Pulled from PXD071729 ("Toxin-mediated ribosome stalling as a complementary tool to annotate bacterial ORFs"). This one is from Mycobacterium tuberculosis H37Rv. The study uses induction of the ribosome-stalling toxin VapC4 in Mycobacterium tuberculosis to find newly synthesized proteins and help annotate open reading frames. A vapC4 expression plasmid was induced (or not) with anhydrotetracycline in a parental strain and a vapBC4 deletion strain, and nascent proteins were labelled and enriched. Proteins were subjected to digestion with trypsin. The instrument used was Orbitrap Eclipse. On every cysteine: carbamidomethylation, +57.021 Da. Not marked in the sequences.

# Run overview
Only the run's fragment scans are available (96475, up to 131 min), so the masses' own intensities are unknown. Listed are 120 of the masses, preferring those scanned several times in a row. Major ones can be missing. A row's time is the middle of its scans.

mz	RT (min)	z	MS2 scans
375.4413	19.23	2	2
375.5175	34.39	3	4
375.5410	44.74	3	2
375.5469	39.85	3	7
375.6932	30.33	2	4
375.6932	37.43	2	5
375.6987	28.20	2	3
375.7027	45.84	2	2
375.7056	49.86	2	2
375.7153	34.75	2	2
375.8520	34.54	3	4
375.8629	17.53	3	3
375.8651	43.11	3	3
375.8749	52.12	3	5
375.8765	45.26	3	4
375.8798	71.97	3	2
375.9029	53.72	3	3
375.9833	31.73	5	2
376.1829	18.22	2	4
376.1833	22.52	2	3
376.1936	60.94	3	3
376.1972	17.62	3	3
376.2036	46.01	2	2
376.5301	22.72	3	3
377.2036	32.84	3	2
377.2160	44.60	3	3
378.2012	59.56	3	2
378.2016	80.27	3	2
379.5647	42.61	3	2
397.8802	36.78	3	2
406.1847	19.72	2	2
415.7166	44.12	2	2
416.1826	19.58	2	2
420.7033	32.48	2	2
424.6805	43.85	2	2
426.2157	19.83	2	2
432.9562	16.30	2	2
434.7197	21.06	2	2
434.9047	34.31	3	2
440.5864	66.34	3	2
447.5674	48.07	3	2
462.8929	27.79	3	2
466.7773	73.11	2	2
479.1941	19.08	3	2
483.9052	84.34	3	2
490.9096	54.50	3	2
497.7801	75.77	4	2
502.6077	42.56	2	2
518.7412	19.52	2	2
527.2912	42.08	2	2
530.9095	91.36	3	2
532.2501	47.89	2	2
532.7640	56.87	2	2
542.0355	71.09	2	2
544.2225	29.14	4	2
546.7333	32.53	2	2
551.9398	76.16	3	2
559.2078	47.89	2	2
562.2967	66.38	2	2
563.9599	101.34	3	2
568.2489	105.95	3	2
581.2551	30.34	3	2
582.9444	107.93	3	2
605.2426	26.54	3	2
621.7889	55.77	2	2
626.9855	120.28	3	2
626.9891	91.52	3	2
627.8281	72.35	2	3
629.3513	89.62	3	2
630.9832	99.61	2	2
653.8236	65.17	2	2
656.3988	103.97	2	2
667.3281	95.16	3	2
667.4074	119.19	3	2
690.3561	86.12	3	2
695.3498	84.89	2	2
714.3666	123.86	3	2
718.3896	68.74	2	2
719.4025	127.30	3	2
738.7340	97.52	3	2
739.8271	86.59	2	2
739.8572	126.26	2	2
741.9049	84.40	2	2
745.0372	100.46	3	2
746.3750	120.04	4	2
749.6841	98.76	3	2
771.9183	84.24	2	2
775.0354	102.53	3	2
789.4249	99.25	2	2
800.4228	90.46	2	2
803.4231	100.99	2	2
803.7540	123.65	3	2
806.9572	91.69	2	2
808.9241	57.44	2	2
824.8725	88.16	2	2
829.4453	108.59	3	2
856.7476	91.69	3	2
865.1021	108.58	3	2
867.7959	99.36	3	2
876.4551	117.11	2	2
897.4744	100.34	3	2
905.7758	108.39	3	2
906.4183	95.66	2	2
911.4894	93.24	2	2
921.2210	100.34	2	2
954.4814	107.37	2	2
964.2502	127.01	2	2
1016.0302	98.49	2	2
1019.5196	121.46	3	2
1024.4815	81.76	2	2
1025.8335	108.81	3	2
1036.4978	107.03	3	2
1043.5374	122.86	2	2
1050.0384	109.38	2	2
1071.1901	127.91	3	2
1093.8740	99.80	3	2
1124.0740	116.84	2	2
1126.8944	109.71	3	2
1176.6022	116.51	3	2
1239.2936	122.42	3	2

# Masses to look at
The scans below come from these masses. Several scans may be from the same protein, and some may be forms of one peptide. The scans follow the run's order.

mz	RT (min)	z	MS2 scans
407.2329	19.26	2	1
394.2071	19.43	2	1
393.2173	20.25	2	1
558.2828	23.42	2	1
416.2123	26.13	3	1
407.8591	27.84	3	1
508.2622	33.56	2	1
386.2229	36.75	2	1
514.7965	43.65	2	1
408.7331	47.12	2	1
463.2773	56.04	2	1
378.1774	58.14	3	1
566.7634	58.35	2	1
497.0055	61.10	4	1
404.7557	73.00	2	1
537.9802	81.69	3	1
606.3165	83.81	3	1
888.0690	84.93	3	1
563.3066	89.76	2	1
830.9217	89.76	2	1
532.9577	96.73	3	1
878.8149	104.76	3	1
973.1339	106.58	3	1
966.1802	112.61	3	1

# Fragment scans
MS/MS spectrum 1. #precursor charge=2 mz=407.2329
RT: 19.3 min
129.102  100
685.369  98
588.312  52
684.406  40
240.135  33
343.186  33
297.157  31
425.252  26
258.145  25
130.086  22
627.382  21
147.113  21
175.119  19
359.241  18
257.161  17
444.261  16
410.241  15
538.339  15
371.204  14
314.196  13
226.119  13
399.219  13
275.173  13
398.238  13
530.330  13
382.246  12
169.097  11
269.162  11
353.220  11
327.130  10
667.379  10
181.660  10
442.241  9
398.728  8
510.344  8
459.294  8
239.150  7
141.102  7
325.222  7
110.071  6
Hits:
* KPGGDLAR - 95%
Protein: UDP-N-acetylglucosamine--N-acetylmuramyl-(pentapeptide) pyrophosphoryl-undecaprenol N-acetylglucosamine transferase (murG, P9WJK9)
Peak annotations: 175.12 (y1), 359.24 (y3), 588.31 (y6), 685.37 (y7), 343.19 (y7^2), 327.13 (int. PGGD)
Another precursor seems to contribute: KGPAAIQK, 2+, precursor 406.75. Ions: 147.11 (y1), 275.17 (y2), 425.25 (b5), 459.29 (y4), 530.33 (y5), 538.34 (b6), 627.38 (y6), 684.41 (y7)

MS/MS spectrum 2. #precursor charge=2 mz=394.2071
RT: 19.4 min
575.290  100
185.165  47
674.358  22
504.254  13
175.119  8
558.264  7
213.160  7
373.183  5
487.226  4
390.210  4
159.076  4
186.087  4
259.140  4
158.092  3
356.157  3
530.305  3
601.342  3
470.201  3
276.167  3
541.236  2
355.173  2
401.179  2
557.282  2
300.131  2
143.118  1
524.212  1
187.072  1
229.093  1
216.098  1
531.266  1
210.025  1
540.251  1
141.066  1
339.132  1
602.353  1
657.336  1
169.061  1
Hits:
* DAAGQVAR - 90%
Protein: UDP-N-acetylglucosamine--N-acetylmuramyl-(pentapeptide) pyrophosphoryl-undecaprenol N-acetylglucosamine transferase (murG, P9WJK9)
Peak annotations: 175.12 (y1), 530.31 (y5), 601.34 (y6), 187.07 (b2), 158.09 (y1-NH3), 169.06 (b2-H2O), 159.08 (a2)
Another precursor seems to contribute: LVANNTR, 2+, precursor 394.22. Ions: 213.16 (b2), 276.17 (y2), 390.21 (y3), 504.25 (y4), 575.29 (y5), 674.36 (y6)

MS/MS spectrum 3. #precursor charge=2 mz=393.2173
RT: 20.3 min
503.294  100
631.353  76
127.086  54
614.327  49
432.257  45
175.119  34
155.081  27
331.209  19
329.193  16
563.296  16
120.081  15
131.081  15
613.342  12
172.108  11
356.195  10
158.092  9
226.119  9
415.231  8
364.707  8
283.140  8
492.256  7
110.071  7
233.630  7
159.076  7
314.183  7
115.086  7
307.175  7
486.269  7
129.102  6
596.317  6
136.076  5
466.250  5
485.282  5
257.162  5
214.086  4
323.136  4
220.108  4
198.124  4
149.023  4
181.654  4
Hits:
* GPQATGVR - 99%
Protein: Probable cold shock protein A (cspA, P9WP75)
Peak annotations: 175.12 (y1), 331.21 (y3), 432.26 (y4), 503.29 (y5), 631.35 (y6), 364.71 (y7^2), 155.08 (b2), 283.14 (b3), 158.09 (y1-NH3), 257.16 (y2-NH3), 314.18 (y3-NH3), 415.23 (y4-NH3), 485.28 (y5-H2O), 486.27 (y5-NH3), 613.34 (y6-H2O), 614.33 (y6-NH3), 307.18 (y6-H2O^2), 356.20 (y7-NH3^2), 127.09 (a2), 131.08 (int. TG-CO), 159.08 (int. TG), 198.12 (int. PQ-CO), 226.12 (int. PQ)

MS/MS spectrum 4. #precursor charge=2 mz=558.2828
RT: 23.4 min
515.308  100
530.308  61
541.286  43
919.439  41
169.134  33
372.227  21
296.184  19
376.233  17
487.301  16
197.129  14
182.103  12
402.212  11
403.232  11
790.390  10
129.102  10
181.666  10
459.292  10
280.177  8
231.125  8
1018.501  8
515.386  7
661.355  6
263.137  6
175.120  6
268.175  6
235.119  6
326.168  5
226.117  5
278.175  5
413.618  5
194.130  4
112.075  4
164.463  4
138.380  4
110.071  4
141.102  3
Hits:
* PVEETSTPQK - 99%
Protein: UPF0167 protein Rv2295 (Rv2295, P9WFL7)
Peak annotations: 372.23 (y3), 661.36 (y6), 790.39 (y7), 919.44 (y8), 1018.50 (y9), 197.13 (b2), 326.17 (b3), 129.10 (y1-H2O), 169.13 (a2)

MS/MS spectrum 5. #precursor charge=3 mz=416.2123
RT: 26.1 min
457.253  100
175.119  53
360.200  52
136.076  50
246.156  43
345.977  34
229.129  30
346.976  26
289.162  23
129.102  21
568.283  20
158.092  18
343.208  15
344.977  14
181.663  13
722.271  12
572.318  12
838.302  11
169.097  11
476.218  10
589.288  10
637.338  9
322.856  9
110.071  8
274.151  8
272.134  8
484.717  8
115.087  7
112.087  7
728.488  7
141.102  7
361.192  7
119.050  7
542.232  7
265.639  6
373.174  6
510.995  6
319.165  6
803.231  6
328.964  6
Hits:
* MKDTVSQPAGGR - 90%
Protein: UDP-N-acetylglucosamine--N-acetylmuramyl-(pentapeptide) pyrophosphoryl-undecaprenol N-acetylglucosamine transferase (murG, P9WJK9)
Peak annotations: 175.12 (y1), 289.16 (y3), 360.20 (y4), 457.25 (y5), 229.13 (y5^2), 476.22 (b4), 158.09 (y1-NH3), 272.13 (y3-NH3), 568.28 (y6-NH3), 141.10 (int. PA-CO), 169.10 (int. PA), 112.09 (immonium R-NH3)

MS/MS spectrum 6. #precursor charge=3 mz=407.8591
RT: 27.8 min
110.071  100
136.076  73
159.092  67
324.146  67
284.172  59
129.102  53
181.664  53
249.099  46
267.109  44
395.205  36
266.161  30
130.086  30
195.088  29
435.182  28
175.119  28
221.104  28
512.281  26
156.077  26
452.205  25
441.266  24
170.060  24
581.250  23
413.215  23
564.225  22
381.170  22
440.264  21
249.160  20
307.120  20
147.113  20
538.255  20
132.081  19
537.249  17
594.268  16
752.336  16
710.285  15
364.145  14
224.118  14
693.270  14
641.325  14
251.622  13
Hits:
* WHGAEEVEHK - 99%
Protein: Metal-dependent hydrolase (Rv2777c, O33319)
Peak annotations: 147.11 (y1), 284.17 (y2), 413.22 (y3), 512.28 (y4), 641.33 (y5), 324.15 (b2), 381.17 (b3), 452.21 (b4), 581.25 (b5), 710.29 (b6), 129.10 (y1-H2O), 130.09 (y1-NH3), 266.16 (y2-H2O), 395.21 (y3-H2O), 195.09 (int. HG), 249.10 (int. EH-H2O), 267.11 (int. EH), 110.07 (immonium H), 159.09 (immonium W)

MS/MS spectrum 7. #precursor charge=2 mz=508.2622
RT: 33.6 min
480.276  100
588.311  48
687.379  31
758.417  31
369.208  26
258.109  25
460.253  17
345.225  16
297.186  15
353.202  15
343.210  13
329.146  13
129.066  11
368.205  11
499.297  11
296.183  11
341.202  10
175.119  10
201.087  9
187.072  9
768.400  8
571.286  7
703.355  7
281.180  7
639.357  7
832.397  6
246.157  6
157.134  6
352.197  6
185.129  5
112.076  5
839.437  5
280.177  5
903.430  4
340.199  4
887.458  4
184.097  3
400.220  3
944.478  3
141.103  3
Hits:
* AGEAVQDVAR - 99%
Protein: PE family immunomodulator PE35 (PE35, P9WIG7)
Peak annotations: 175.12 (y1), 246.16 (y2), 345.23 (y3), 460.25 (y4), 588.31 (y5), 687.38 (y6), 758.42 (y7), 887.46 (y8), 944.48 (y9), 129.07 (b2), 258.11 (b3), 329.15 (b4), 571.29 (y5-NH3), 187.07 (int. GE), 201.09 (int. EA)
Another precursor seems to contribute: IAEGM(+15.99)GVPAR, 2+, precursor 508.76. Ions: 185.13 (b2), 343.21 (y3), 499.30 (y5), 703.36 (y7), 832.40 (y8)

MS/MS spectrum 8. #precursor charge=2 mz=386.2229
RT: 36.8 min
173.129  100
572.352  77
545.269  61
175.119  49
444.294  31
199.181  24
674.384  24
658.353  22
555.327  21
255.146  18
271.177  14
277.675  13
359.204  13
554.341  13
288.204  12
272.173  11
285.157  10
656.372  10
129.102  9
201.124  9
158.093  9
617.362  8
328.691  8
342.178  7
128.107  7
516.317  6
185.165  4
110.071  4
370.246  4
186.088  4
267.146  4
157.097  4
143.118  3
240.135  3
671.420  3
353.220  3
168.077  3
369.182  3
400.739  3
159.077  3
Hits:
* LLGESPR - 99%
Protein: Metal-dependent hydrolase (Rv2777c, O33319)
Peak annotations: 175.12 (y1), 272.17 (y2), 359.20 (y3), 545.27 (y5), 658.35 (y6), 158.09 (y1-NH3), 255.15 (y2-NH3), 342.18 (y3-NH3), 199.18 (a2)

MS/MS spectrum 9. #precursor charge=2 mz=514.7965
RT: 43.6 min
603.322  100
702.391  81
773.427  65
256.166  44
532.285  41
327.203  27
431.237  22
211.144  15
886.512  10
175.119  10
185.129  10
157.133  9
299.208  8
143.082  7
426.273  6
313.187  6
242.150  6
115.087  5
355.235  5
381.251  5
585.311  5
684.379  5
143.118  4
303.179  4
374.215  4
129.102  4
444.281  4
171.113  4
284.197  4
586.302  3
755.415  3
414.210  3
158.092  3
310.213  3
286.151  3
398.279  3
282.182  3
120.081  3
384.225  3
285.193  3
Hits:
* AALAVATGAGAR - 99%
Protein: UDP-N-acetylglucosamine--N-acetylmuramyl-(pentapeptide) pyrophosphoryl-undecaprenol N-acetylglucosamine transferase (murG, P9WJK9)
Peak annotations: 175.12 (y1), 303.18 (y3), 374.22 (y4), 431.24 (y5), 532.29 (y6), 603.32 (y7), 702.39 (y8), 773.43 (y9), 886.51 (y10), 143.08 (b2), 256.17 (b3), 327.20 (b4), 426.27 (b5), 158.09 (y1-NH3), 286.15 (y3-NH3), 414.21 (y5-NH3), 585.31 (y7-H2O), 684.38 (y8-H2O), 755.42 (y9-H2O), 115.09 (a2), 299.21 (a4), 398.28 (a5), 143.12 (int. AV-CO), 157.13 (int. AL-CO), 171.11 (int. AV), 185.13 (int. AL), 242.15 (int. AVA), 284.20 (int. LAV), 355.24 (int. ALAV)

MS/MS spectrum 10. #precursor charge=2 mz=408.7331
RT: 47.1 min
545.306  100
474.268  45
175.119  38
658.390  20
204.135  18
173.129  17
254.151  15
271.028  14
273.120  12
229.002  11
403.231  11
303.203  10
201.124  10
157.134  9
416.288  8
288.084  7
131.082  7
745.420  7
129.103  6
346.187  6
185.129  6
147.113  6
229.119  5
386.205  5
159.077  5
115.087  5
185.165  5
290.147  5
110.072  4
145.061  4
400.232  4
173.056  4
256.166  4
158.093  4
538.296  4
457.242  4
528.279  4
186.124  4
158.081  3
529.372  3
Hits:
* ASIAALDR - 99%
Protein: UDP-N-acetylglucosamine--N-acetylmuramyl-(pentapeptide) pyrophosphoryl-undecaprenol N-acetylglucosamine transferase (murG, P9WJK9)
Peak annotations: 175.12 (y1), 290.15 (y2), 403.23 (y3), 474.27 (y4), 545.31 (y5), 658.39 (y6), 745.42 (y7), 159.08 (b2), 158.09 (y1-NH3), 273.12 (y2-NH3), 386.21 (y3-NH3), 457.24 (y4-NH3), 528.28 (y5-NH3), 254.15 (b3-H2O), 131.08 (a2), 157.13 (int. IA-CO), 173.13 (int. SI-CO), 185.13 (int. IA), 201.12 (int. SI), 229.12 (int. LD), 256.17 (int. IAA)

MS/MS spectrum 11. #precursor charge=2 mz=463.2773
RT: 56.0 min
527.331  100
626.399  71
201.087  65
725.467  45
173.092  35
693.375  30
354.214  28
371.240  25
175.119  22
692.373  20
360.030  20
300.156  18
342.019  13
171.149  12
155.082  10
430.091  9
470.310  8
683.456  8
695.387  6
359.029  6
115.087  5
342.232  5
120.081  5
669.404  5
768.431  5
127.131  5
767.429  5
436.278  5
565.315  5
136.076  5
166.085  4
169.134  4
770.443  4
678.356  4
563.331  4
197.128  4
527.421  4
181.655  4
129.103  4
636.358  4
Hits:
* AEVVGVPVR - 99%
Protein: UDP-N-acetylglucosamine--N-acetylmuramyl-(pentapeptide) pyrophosphoryl-undecaprenol N-acetylglucosamine transferase (murG, P9WJK9)
Peak annotations: 175.12 (y1), 371.24 (y3), 470.31 (y4), 527.33 (y5), 626.40 (y6), 725.47 (y7), 201.09 (b2), 300.16 (b3), 354.21 (y3-NH3), 173.09 (a2), 169.13 (int. VP-CO), 197.13 (int. VP)

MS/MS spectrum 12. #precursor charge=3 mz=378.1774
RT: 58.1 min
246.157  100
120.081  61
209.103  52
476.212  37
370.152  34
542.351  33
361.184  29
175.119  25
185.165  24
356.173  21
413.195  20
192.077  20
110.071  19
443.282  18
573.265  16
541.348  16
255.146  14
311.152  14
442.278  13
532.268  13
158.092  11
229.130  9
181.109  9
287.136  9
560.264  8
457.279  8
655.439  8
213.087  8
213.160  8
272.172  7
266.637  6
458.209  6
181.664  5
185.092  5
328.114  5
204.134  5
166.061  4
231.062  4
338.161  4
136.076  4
Hits:
* AHFGFPDDAR - 99%
Protein: UDP-N-acetylglucosamine--N-acetylmuramyl-(pentapeptide) pyrophosphoryl-undecaprenol N-acetylglucosamine transferase (murG, P9WJK9)
Peak annotations: 175.12 (y1), 246.16 (y2), 361.18 (y3), 476.21 (y4), 573.27 (y5), 287.14 (y5^2), 209.10 (b2), 356.17 (b3), 413.20 (b4), 560.26 (b5), 158.09 (y1-NH3), 229.13 (y2-NH3), 338.16 (b3-H2O), 181.11 (a2), 532.27 (a5), 185.09 (int. PD-CO), 213.09 (int. PD), 231.06 (int. DD), 328.11 (int. PDD), 110.07 (immonium H), 120.08 (immonium F)

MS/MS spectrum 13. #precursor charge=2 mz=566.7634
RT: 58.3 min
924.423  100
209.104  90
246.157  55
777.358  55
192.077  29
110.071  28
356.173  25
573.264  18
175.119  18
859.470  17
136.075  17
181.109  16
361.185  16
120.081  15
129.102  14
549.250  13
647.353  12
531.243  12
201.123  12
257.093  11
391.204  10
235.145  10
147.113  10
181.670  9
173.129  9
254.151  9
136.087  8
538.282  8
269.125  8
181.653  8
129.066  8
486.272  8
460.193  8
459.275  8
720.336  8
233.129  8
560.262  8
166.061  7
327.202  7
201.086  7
The same neutral mass as scan 12, at another charge and at about the same time. Shared peaks include that scan's b2, b3, b5, y1, y2, y3 and y5.
Hits:
* AHFGFPDDAR - 99%
Protein: UDP-N-acetylglucosamine--N-acetylmuramyl-(pentapeptide) pyrophosphoryl-undecaprenol N-acetylglucosamine transferase (murG, P9WJK9)
Peak annotations: 175.12 (y1), 246.16 (y2), 361.19 (y3), 573.26 (y5), 720.34 (y6), 777.36 (y7), 924.42 (y8), 531.24 (y9^2), 209.10 (b2), 356.17 (b3), 560.26 (b5), 181.11 (a2), 110.07 (immonium H), 120.08 (immonium F)

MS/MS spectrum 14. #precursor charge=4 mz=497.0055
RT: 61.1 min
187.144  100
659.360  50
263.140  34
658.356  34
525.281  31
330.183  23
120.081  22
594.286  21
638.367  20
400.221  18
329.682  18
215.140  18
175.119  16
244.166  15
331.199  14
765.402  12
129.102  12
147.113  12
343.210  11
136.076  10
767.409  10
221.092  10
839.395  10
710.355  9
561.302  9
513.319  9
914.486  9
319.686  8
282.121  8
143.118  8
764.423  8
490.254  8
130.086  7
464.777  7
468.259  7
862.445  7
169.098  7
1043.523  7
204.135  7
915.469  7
Hits:
* TLEENQKVEFEIGHSPK - 99%
Protein: Probable cold shock protein A (cspA, P9WP75)
Peak annotations: 147.11 (y1), 244.17 (y2), 331.20 (y3), 468.26 (y4), 525.28 (y5), 263.14 (y5^2), 638.37 (y6), 319.69 (y6^2), 767.41 (y7), 914.49 (y8), 1043.52 (y9), 215.14 (b2), 129.10 (y1-H2O), 130.09 (y1-NH3), 187.14 (a2), 282.12 (int. GHS), 120.08 (immonium F)

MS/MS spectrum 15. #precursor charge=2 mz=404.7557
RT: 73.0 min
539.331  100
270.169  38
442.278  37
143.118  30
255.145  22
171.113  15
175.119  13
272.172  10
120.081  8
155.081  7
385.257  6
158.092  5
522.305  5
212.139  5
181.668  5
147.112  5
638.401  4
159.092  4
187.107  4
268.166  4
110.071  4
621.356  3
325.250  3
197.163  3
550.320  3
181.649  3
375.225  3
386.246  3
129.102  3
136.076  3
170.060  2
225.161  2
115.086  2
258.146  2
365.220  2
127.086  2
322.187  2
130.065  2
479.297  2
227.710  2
Hits:
* GLVPGLPR - 99%
Protein: Metal-dependent hydrolase (Rv2777c, O33319)
Peak annotations: 175.12 (y1), 272.17 (y2), 385.26 (y3), 442.28 (y4), 539.33 (y5), 270.17 (y5^2), 638.40 (y6), 171.11 (b2), 158.09 (y1-NH3), 255.15 (y2-NH3), 522.31 (y5-NH3), 143.12 (a2), 127.09 (int. PG-CO), 155.08 (int. PG), 268.17 (int. PGL), 365.22 (int. PGLP)

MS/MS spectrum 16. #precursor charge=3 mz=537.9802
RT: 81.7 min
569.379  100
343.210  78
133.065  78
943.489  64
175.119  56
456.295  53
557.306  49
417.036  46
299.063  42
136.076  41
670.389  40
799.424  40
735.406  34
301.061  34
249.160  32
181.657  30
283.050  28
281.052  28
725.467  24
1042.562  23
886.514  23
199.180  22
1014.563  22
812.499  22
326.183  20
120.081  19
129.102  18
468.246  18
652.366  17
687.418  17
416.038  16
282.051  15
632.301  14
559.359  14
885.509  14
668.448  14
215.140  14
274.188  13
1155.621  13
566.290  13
Hits: not identified

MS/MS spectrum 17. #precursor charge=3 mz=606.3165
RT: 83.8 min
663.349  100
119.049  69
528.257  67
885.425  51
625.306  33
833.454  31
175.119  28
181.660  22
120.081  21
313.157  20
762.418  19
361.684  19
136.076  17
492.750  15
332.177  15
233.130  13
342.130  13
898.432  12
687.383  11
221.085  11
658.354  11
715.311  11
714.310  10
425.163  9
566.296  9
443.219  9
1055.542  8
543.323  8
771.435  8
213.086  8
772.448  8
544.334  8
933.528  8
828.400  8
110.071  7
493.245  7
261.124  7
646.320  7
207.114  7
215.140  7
Hits:
* RAQGDPPYVAVPYLDR - 99%
Protein: UDP-N-acetylglucosamine--N-acetylmuramyl-(pentapeptide) pyrophosphoryl-undecaprenol N-acetylglucosamine transferase (murG, P9WJK9)
Peak annotations: 175.12 (y1), 566.30 (y4), 663.35 (y5), 332.18 (y5^2), 762.42 (y6), 833.45 (y7), 207.11 (b4^2), 528.26 (b5), 625.31 (b6), 313.16 (b6^2), 361.68 (b7^2), 885.43 (b8), 443.22 (b8^2), 492.75 (b9^2), 1055.54 (b10), 646.32 (y5-NH3), 213.09 (int. DP), 233.13 (int. PY-CO), 261.12 (int. PY), 136.08 (immonium Y)

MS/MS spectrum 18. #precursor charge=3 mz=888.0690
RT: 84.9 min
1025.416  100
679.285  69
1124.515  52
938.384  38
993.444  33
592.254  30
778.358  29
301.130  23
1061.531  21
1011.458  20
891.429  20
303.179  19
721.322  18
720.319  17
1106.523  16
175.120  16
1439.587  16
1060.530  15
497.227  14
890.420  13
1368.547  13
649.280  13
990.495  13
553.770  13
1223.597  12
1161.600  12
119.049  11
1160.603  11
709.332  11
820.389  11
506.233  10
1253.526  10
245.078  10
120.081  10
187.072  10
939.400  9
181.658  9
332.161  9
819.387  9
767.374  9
Hits:
* YHPDPVGTGSIVADEVSCVSCEQR - 99%
Protein: UPF0167 protein Rv2295 (Rv2295, P9WFL7)
Peak annotations: 175.12 (y1), 303.18 (y2), 592.25 (y4), 679.29 (y5), 778.36 (y6), 938.38 (y7), 1025.42 (y8), 1253.53 (y10), 1368.55 (y11), 1439.59 (y12), 301.13 (b2), 709.33 (b6), 1011.46 (b10), 506.23 (b10^2), 1223.60 (b12), 819.39 (b16^2), 993.44 (b10-H2O), 497.23 (b10-H2O^2), 1106.52 (b11-H2O), 553.77 (b11-H2O^2), 187.07 (int. AD), 245.08 (int. DE)
Another precursor seems to contribute: TTFTYVAVAVAGSDDQK, 2+, precursor 886.94. Ions: 649.28 (y6), 720.32 (y7), 890.42 (y9), 1060.53 (y11)

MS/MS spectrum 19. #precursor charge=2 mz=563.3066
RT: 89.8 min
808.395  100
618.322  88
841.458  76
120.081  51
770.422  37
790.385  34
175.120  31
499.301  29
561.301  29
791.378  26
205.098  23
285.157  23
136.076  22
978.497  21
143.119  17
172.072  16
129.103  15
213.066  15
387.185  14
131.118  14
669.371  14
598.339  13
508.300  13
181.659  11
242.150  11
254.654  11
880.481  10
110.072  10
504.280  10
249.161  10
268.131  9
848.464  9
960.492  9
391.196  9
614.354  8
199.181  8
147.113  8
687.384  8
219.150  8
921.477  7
Hits:
* NGLATAYLFR - 99%
Protein: UPF0167 protein Rv2295 (Rv2295, P9WFL7)
Peak annotations: 175.12 (y1), 598.34 (y4), 669.37 (y5), 770.42 (y6), 841.46 (y7), 172.07 (b2), 285.16 (b3), 268.13 (b3-NH3), 242.15 (int. GLA), 120.08 (immonium F), 136.08 (immonium Y)

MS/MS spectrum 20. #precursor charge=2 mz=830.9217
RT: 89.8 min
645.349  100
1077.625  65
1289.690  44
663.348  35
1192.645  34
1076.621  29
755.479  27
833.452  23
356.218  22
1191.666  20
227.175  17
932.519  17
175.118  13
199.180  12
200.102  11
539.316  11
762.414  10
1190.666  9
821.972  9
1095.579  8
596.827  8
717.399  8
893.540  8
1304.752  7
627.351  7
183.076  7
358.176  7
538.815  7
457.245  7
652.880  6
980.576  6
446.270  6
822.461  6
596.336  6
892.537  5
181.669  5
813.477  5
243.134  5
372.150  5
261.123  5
Compared with scan 17, this peptide measures about 156.10 Da lighter. The peaks in common include that scan's y1, y5, y6 and y7. Moved by the same mass: that scan's b5 to 372.15 (b4 here).
Hits:
* AQGDPPYVAVPYLDR - 99%
Protein: UDP-N-acetylglucosamine--N-acetylmuramyl-(pentapeptide) pyrophosphoryl-undecaprenol N-acetylglucosamine transferase (murG, P9WJK9)
Peak annotations: 175.12 (y1), 663.35 (y5), 762.41 (y6), 833.45 (y7), 932.52 (y8), 1095.58 (y9), 1192.65 (y10), 596.83 (y10^2), 1289.69 (y11), 645.35 (y11^2), 200.10 (b2), 372.15 (b4), 183.08 (b2-NH3), 261.12 (int. PY), 358.18 (int. PPY), 457.25 (int. PPYV), 627.35 (int. PPYVAV)
Another precursor seems to contribute: ILELNPSHPLVTGLR, 2+, precursor 829.98. Ions: 227.18 (b2), 356.22 (b3), 446.27 (y4), 755.48 (y7), 892.54 (y8), 1076.62 (y10), 1190.67 (y11)

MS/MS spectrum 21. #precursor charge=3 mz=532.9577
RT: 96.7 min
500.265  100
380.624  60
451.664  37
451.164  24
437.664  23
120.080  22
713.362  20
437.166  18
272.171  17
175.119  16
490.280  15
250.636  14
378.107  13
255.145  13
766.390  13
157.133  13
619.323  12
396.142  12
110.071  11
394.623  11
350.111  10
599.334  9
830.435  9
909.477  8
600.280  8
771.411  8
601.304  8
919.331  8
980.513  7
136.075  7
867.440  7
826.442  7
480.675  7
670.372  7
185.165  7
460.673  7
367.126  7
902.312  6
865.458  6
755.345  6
Hits:
* GYHLELITAVPMPR - 99%
Protein: UDP-N-acetylglucosamine--N-acetylmuramyl-(pentapeptide) pyrophosphoryl-undecaprenol N-acetylglucosamine transferase (murG, P9WJK9)
Peak annotations: 175.12 (y1), 272.17 (y2), 500.27 (y4), 250.64 (y4^2), 599.33 (y5), 670.37 (y6), 771.41 (y7), 600.28 (b5), 713.36 (b6), 826.44 (b7), 255.15 (y2-NH3), 909.48 (b8-H2O), 980.51 (b9-H2O), 110.07 (immonium H), 136.08 (immonium Y)

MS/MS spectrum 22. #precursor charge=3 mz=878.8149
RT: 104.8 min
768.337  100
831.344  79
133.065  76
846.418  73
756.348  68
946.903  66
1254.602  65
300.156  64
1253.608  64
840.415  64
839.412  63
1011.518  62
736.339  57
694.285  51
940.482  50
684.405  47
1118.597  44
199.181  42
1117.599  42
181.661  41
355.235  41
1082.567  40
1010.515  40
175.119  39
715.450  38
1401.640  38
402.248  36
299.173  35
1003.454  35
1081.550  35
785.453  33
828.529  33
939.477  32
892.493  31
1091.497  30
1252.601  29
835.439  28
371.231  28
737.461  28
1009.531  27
Hits:
* LNALPVVNAGGGM(+15.99)VVADAALTPELVAR - 60%
* something unlisted - 40%
Protein: UDP-N-acetylglucosamine--N-acetylmuramyl-(pentapeptide) pyrophosphoryl-undecaprenol N-acetylglucosamine transferase (murG, P9WJK9), if the peptide is right
Peak annotations: 175.12 (y1), 684.41 (y6), 785.45 (y7), 299.17 (b3)

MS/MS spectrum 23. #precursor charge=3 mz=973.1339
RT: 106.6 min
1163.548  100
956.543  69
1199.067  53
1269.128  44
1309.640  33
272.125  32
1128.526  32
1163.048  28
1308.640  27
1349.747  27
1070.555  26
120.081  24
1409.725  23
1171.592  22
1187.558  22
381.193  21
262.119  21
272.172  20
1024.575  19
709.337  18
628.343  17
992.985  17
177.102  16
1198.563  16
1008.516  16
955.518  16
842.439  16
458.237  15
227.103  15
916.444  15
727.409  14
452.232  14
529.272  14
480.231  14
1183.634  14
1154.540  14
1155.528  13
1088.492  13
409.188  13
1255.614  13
Hits:
* GFGFIAPEDGSADVFVHYTEIQGTGFR - 90%
Protein: Probable cold shock protein A (cspA, P9WP75)
Peak annotations: 1008.52 (y9), 1308.64 (y11), 1163.05 (y21^2), 1198.56 (y22^2), 262.12 (b3), 409.19 (b4), 177.10 (a2), 381.19 (a4), 120.08 (immonium F), 1309.64 (y11 iso1)

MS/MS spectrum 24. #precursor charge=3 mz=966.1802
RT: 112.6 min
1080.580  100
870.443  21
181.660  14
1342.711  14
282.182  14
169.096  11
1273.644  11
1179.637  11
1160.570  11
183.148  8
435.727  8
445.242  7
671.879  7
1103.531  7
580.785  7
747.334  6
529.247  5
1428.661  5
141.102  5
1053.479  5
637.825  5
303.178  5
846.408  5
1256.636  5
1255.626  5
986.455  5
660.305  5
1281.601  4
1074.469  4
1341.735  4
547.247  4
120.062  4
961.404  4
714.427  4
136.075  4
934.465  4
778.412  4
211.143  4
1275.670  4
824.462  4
Hits:
* AGAM(+15.99)TVAEVSAVGLPAIYVPLPIGNGEQR - 90%
Protein: UDP-N-acetylglucosamine--N-acetylmuramyl-(pentapeptide) pyrophosphoryl-undecaprenol N-acetylglucosamine transferase (murG, P9WJK9)
Peak annotations: 303.18 (y2), 660.31 (y6), 870.44 (y8), 435.73 (y8^2), 1080.58 (y10), 1179.64 (y11), 1342.71 (y12), 747.33 (b8), 846.41 (b9), 1103.53 (b12), 1160.57 (b13), 1273.64 (b14), 529.25 (b6-H2O), 986.46 (b11-H2O), 1255.63 (b14-H2O), 141.10 (int. PA-CO), 169.10 (int. PA), 183.15 (int. LP-CO), 211.14 (int. LP), 282.18 (int. LPA), 445.24 (int. PAIY), 136.08 (immonium Y), 1256.64 (b14-H2O iso1)

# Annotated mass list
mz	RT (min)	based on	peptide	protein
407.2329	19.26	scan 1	KPGGDLAR	murG
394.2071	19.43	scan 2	DAAGQVAR	murG
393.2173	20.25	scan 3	GPQATGVR	cspA
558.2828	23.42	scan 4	PVEETSTPQK	Rv2295
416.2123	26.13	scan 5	MKDTVSQPAGGR	murG
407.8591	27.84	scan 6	WHGAEEVEHK	Metal-dependent hydrolase (O33319)
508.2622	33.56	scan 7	AGEAVQDVAR	PE35
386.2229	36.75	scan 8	LLGESPR	Metal-dependent hydrolase (O33319)
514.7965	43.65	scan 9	AALAVATGAGAR	murG
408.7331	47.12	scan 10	ASIAALDR	murG
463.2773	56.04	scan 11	AEVVGVPVR	murG
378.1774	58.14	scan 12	AHFGFPDDAR	murG
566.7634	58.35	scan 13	AHFGFPDDAR	murG
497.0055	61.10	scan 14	TLEENQKVEFEIGHSPK	cspA
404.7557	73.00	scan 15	GLVPGLPR	Metal-dependent hydrolase (O33319)
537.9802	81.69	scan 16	unassigned	-
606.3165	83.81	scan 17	RAQGDPPYVAVPYLDR	murG
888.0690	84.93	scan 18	YHPDPVGTGSIVADEVSCVSCEQR	Rv2295
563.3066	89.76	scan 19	NGLATAYLFR	Rv2295
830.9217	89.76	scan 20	AQGDPPYVAVPYLDR	murG
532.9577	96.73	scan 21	GYHLELITAVPMPR	murG
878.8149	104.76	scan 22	LNALPVVNAGGGM(+15.99)VVADAALTPELVAR (uncertain)	murG, if the peptide is right
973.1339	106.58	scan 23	GFGFIAPEDGSADVFVHYTEIQGTGFR	cspA
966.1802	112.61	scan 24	AGAM(+15.99)TVAEVSAVGLPAIYVPLPIGNGEQR	murG

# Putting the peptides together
- Scans 1, 2, 5, 9, 10, 11, 12, 13, 17, 20, 21 and 24: 11 peptides of UDP-N-acetylglucosamine--N-acetylmuramyl-(pentapeptide) pyrophosphoryl-undecaprenol N-acetylglucosamine transferase (murG, P9WJK9). These scans cover residues 1-12, 86-107, 196-212, 221-230, 277-292, 307-335 and 388-407 of its 410 residues. Scan 22 may belong here too.
- Scans 3, 14 and 23: 3 peptides of Probable cold shock protein A (cspA, P9WP75). These scans cover residues 14-65 of its 67 residues.
- Scans 4, 18 and 19: 3 peptides of UPF0167 protein Rv2295 (Rv2295, P9WFL7). These scans cover residues 2-11, 17-40 and 164-173 of its 187 residues.
- Scans 6, 8 and 15: 3 peptides of Metal-dependent hydrolase (Rv2777c, O33319). These scans cover residues 180-186, 238-247 and 311-318 of its 356 residues.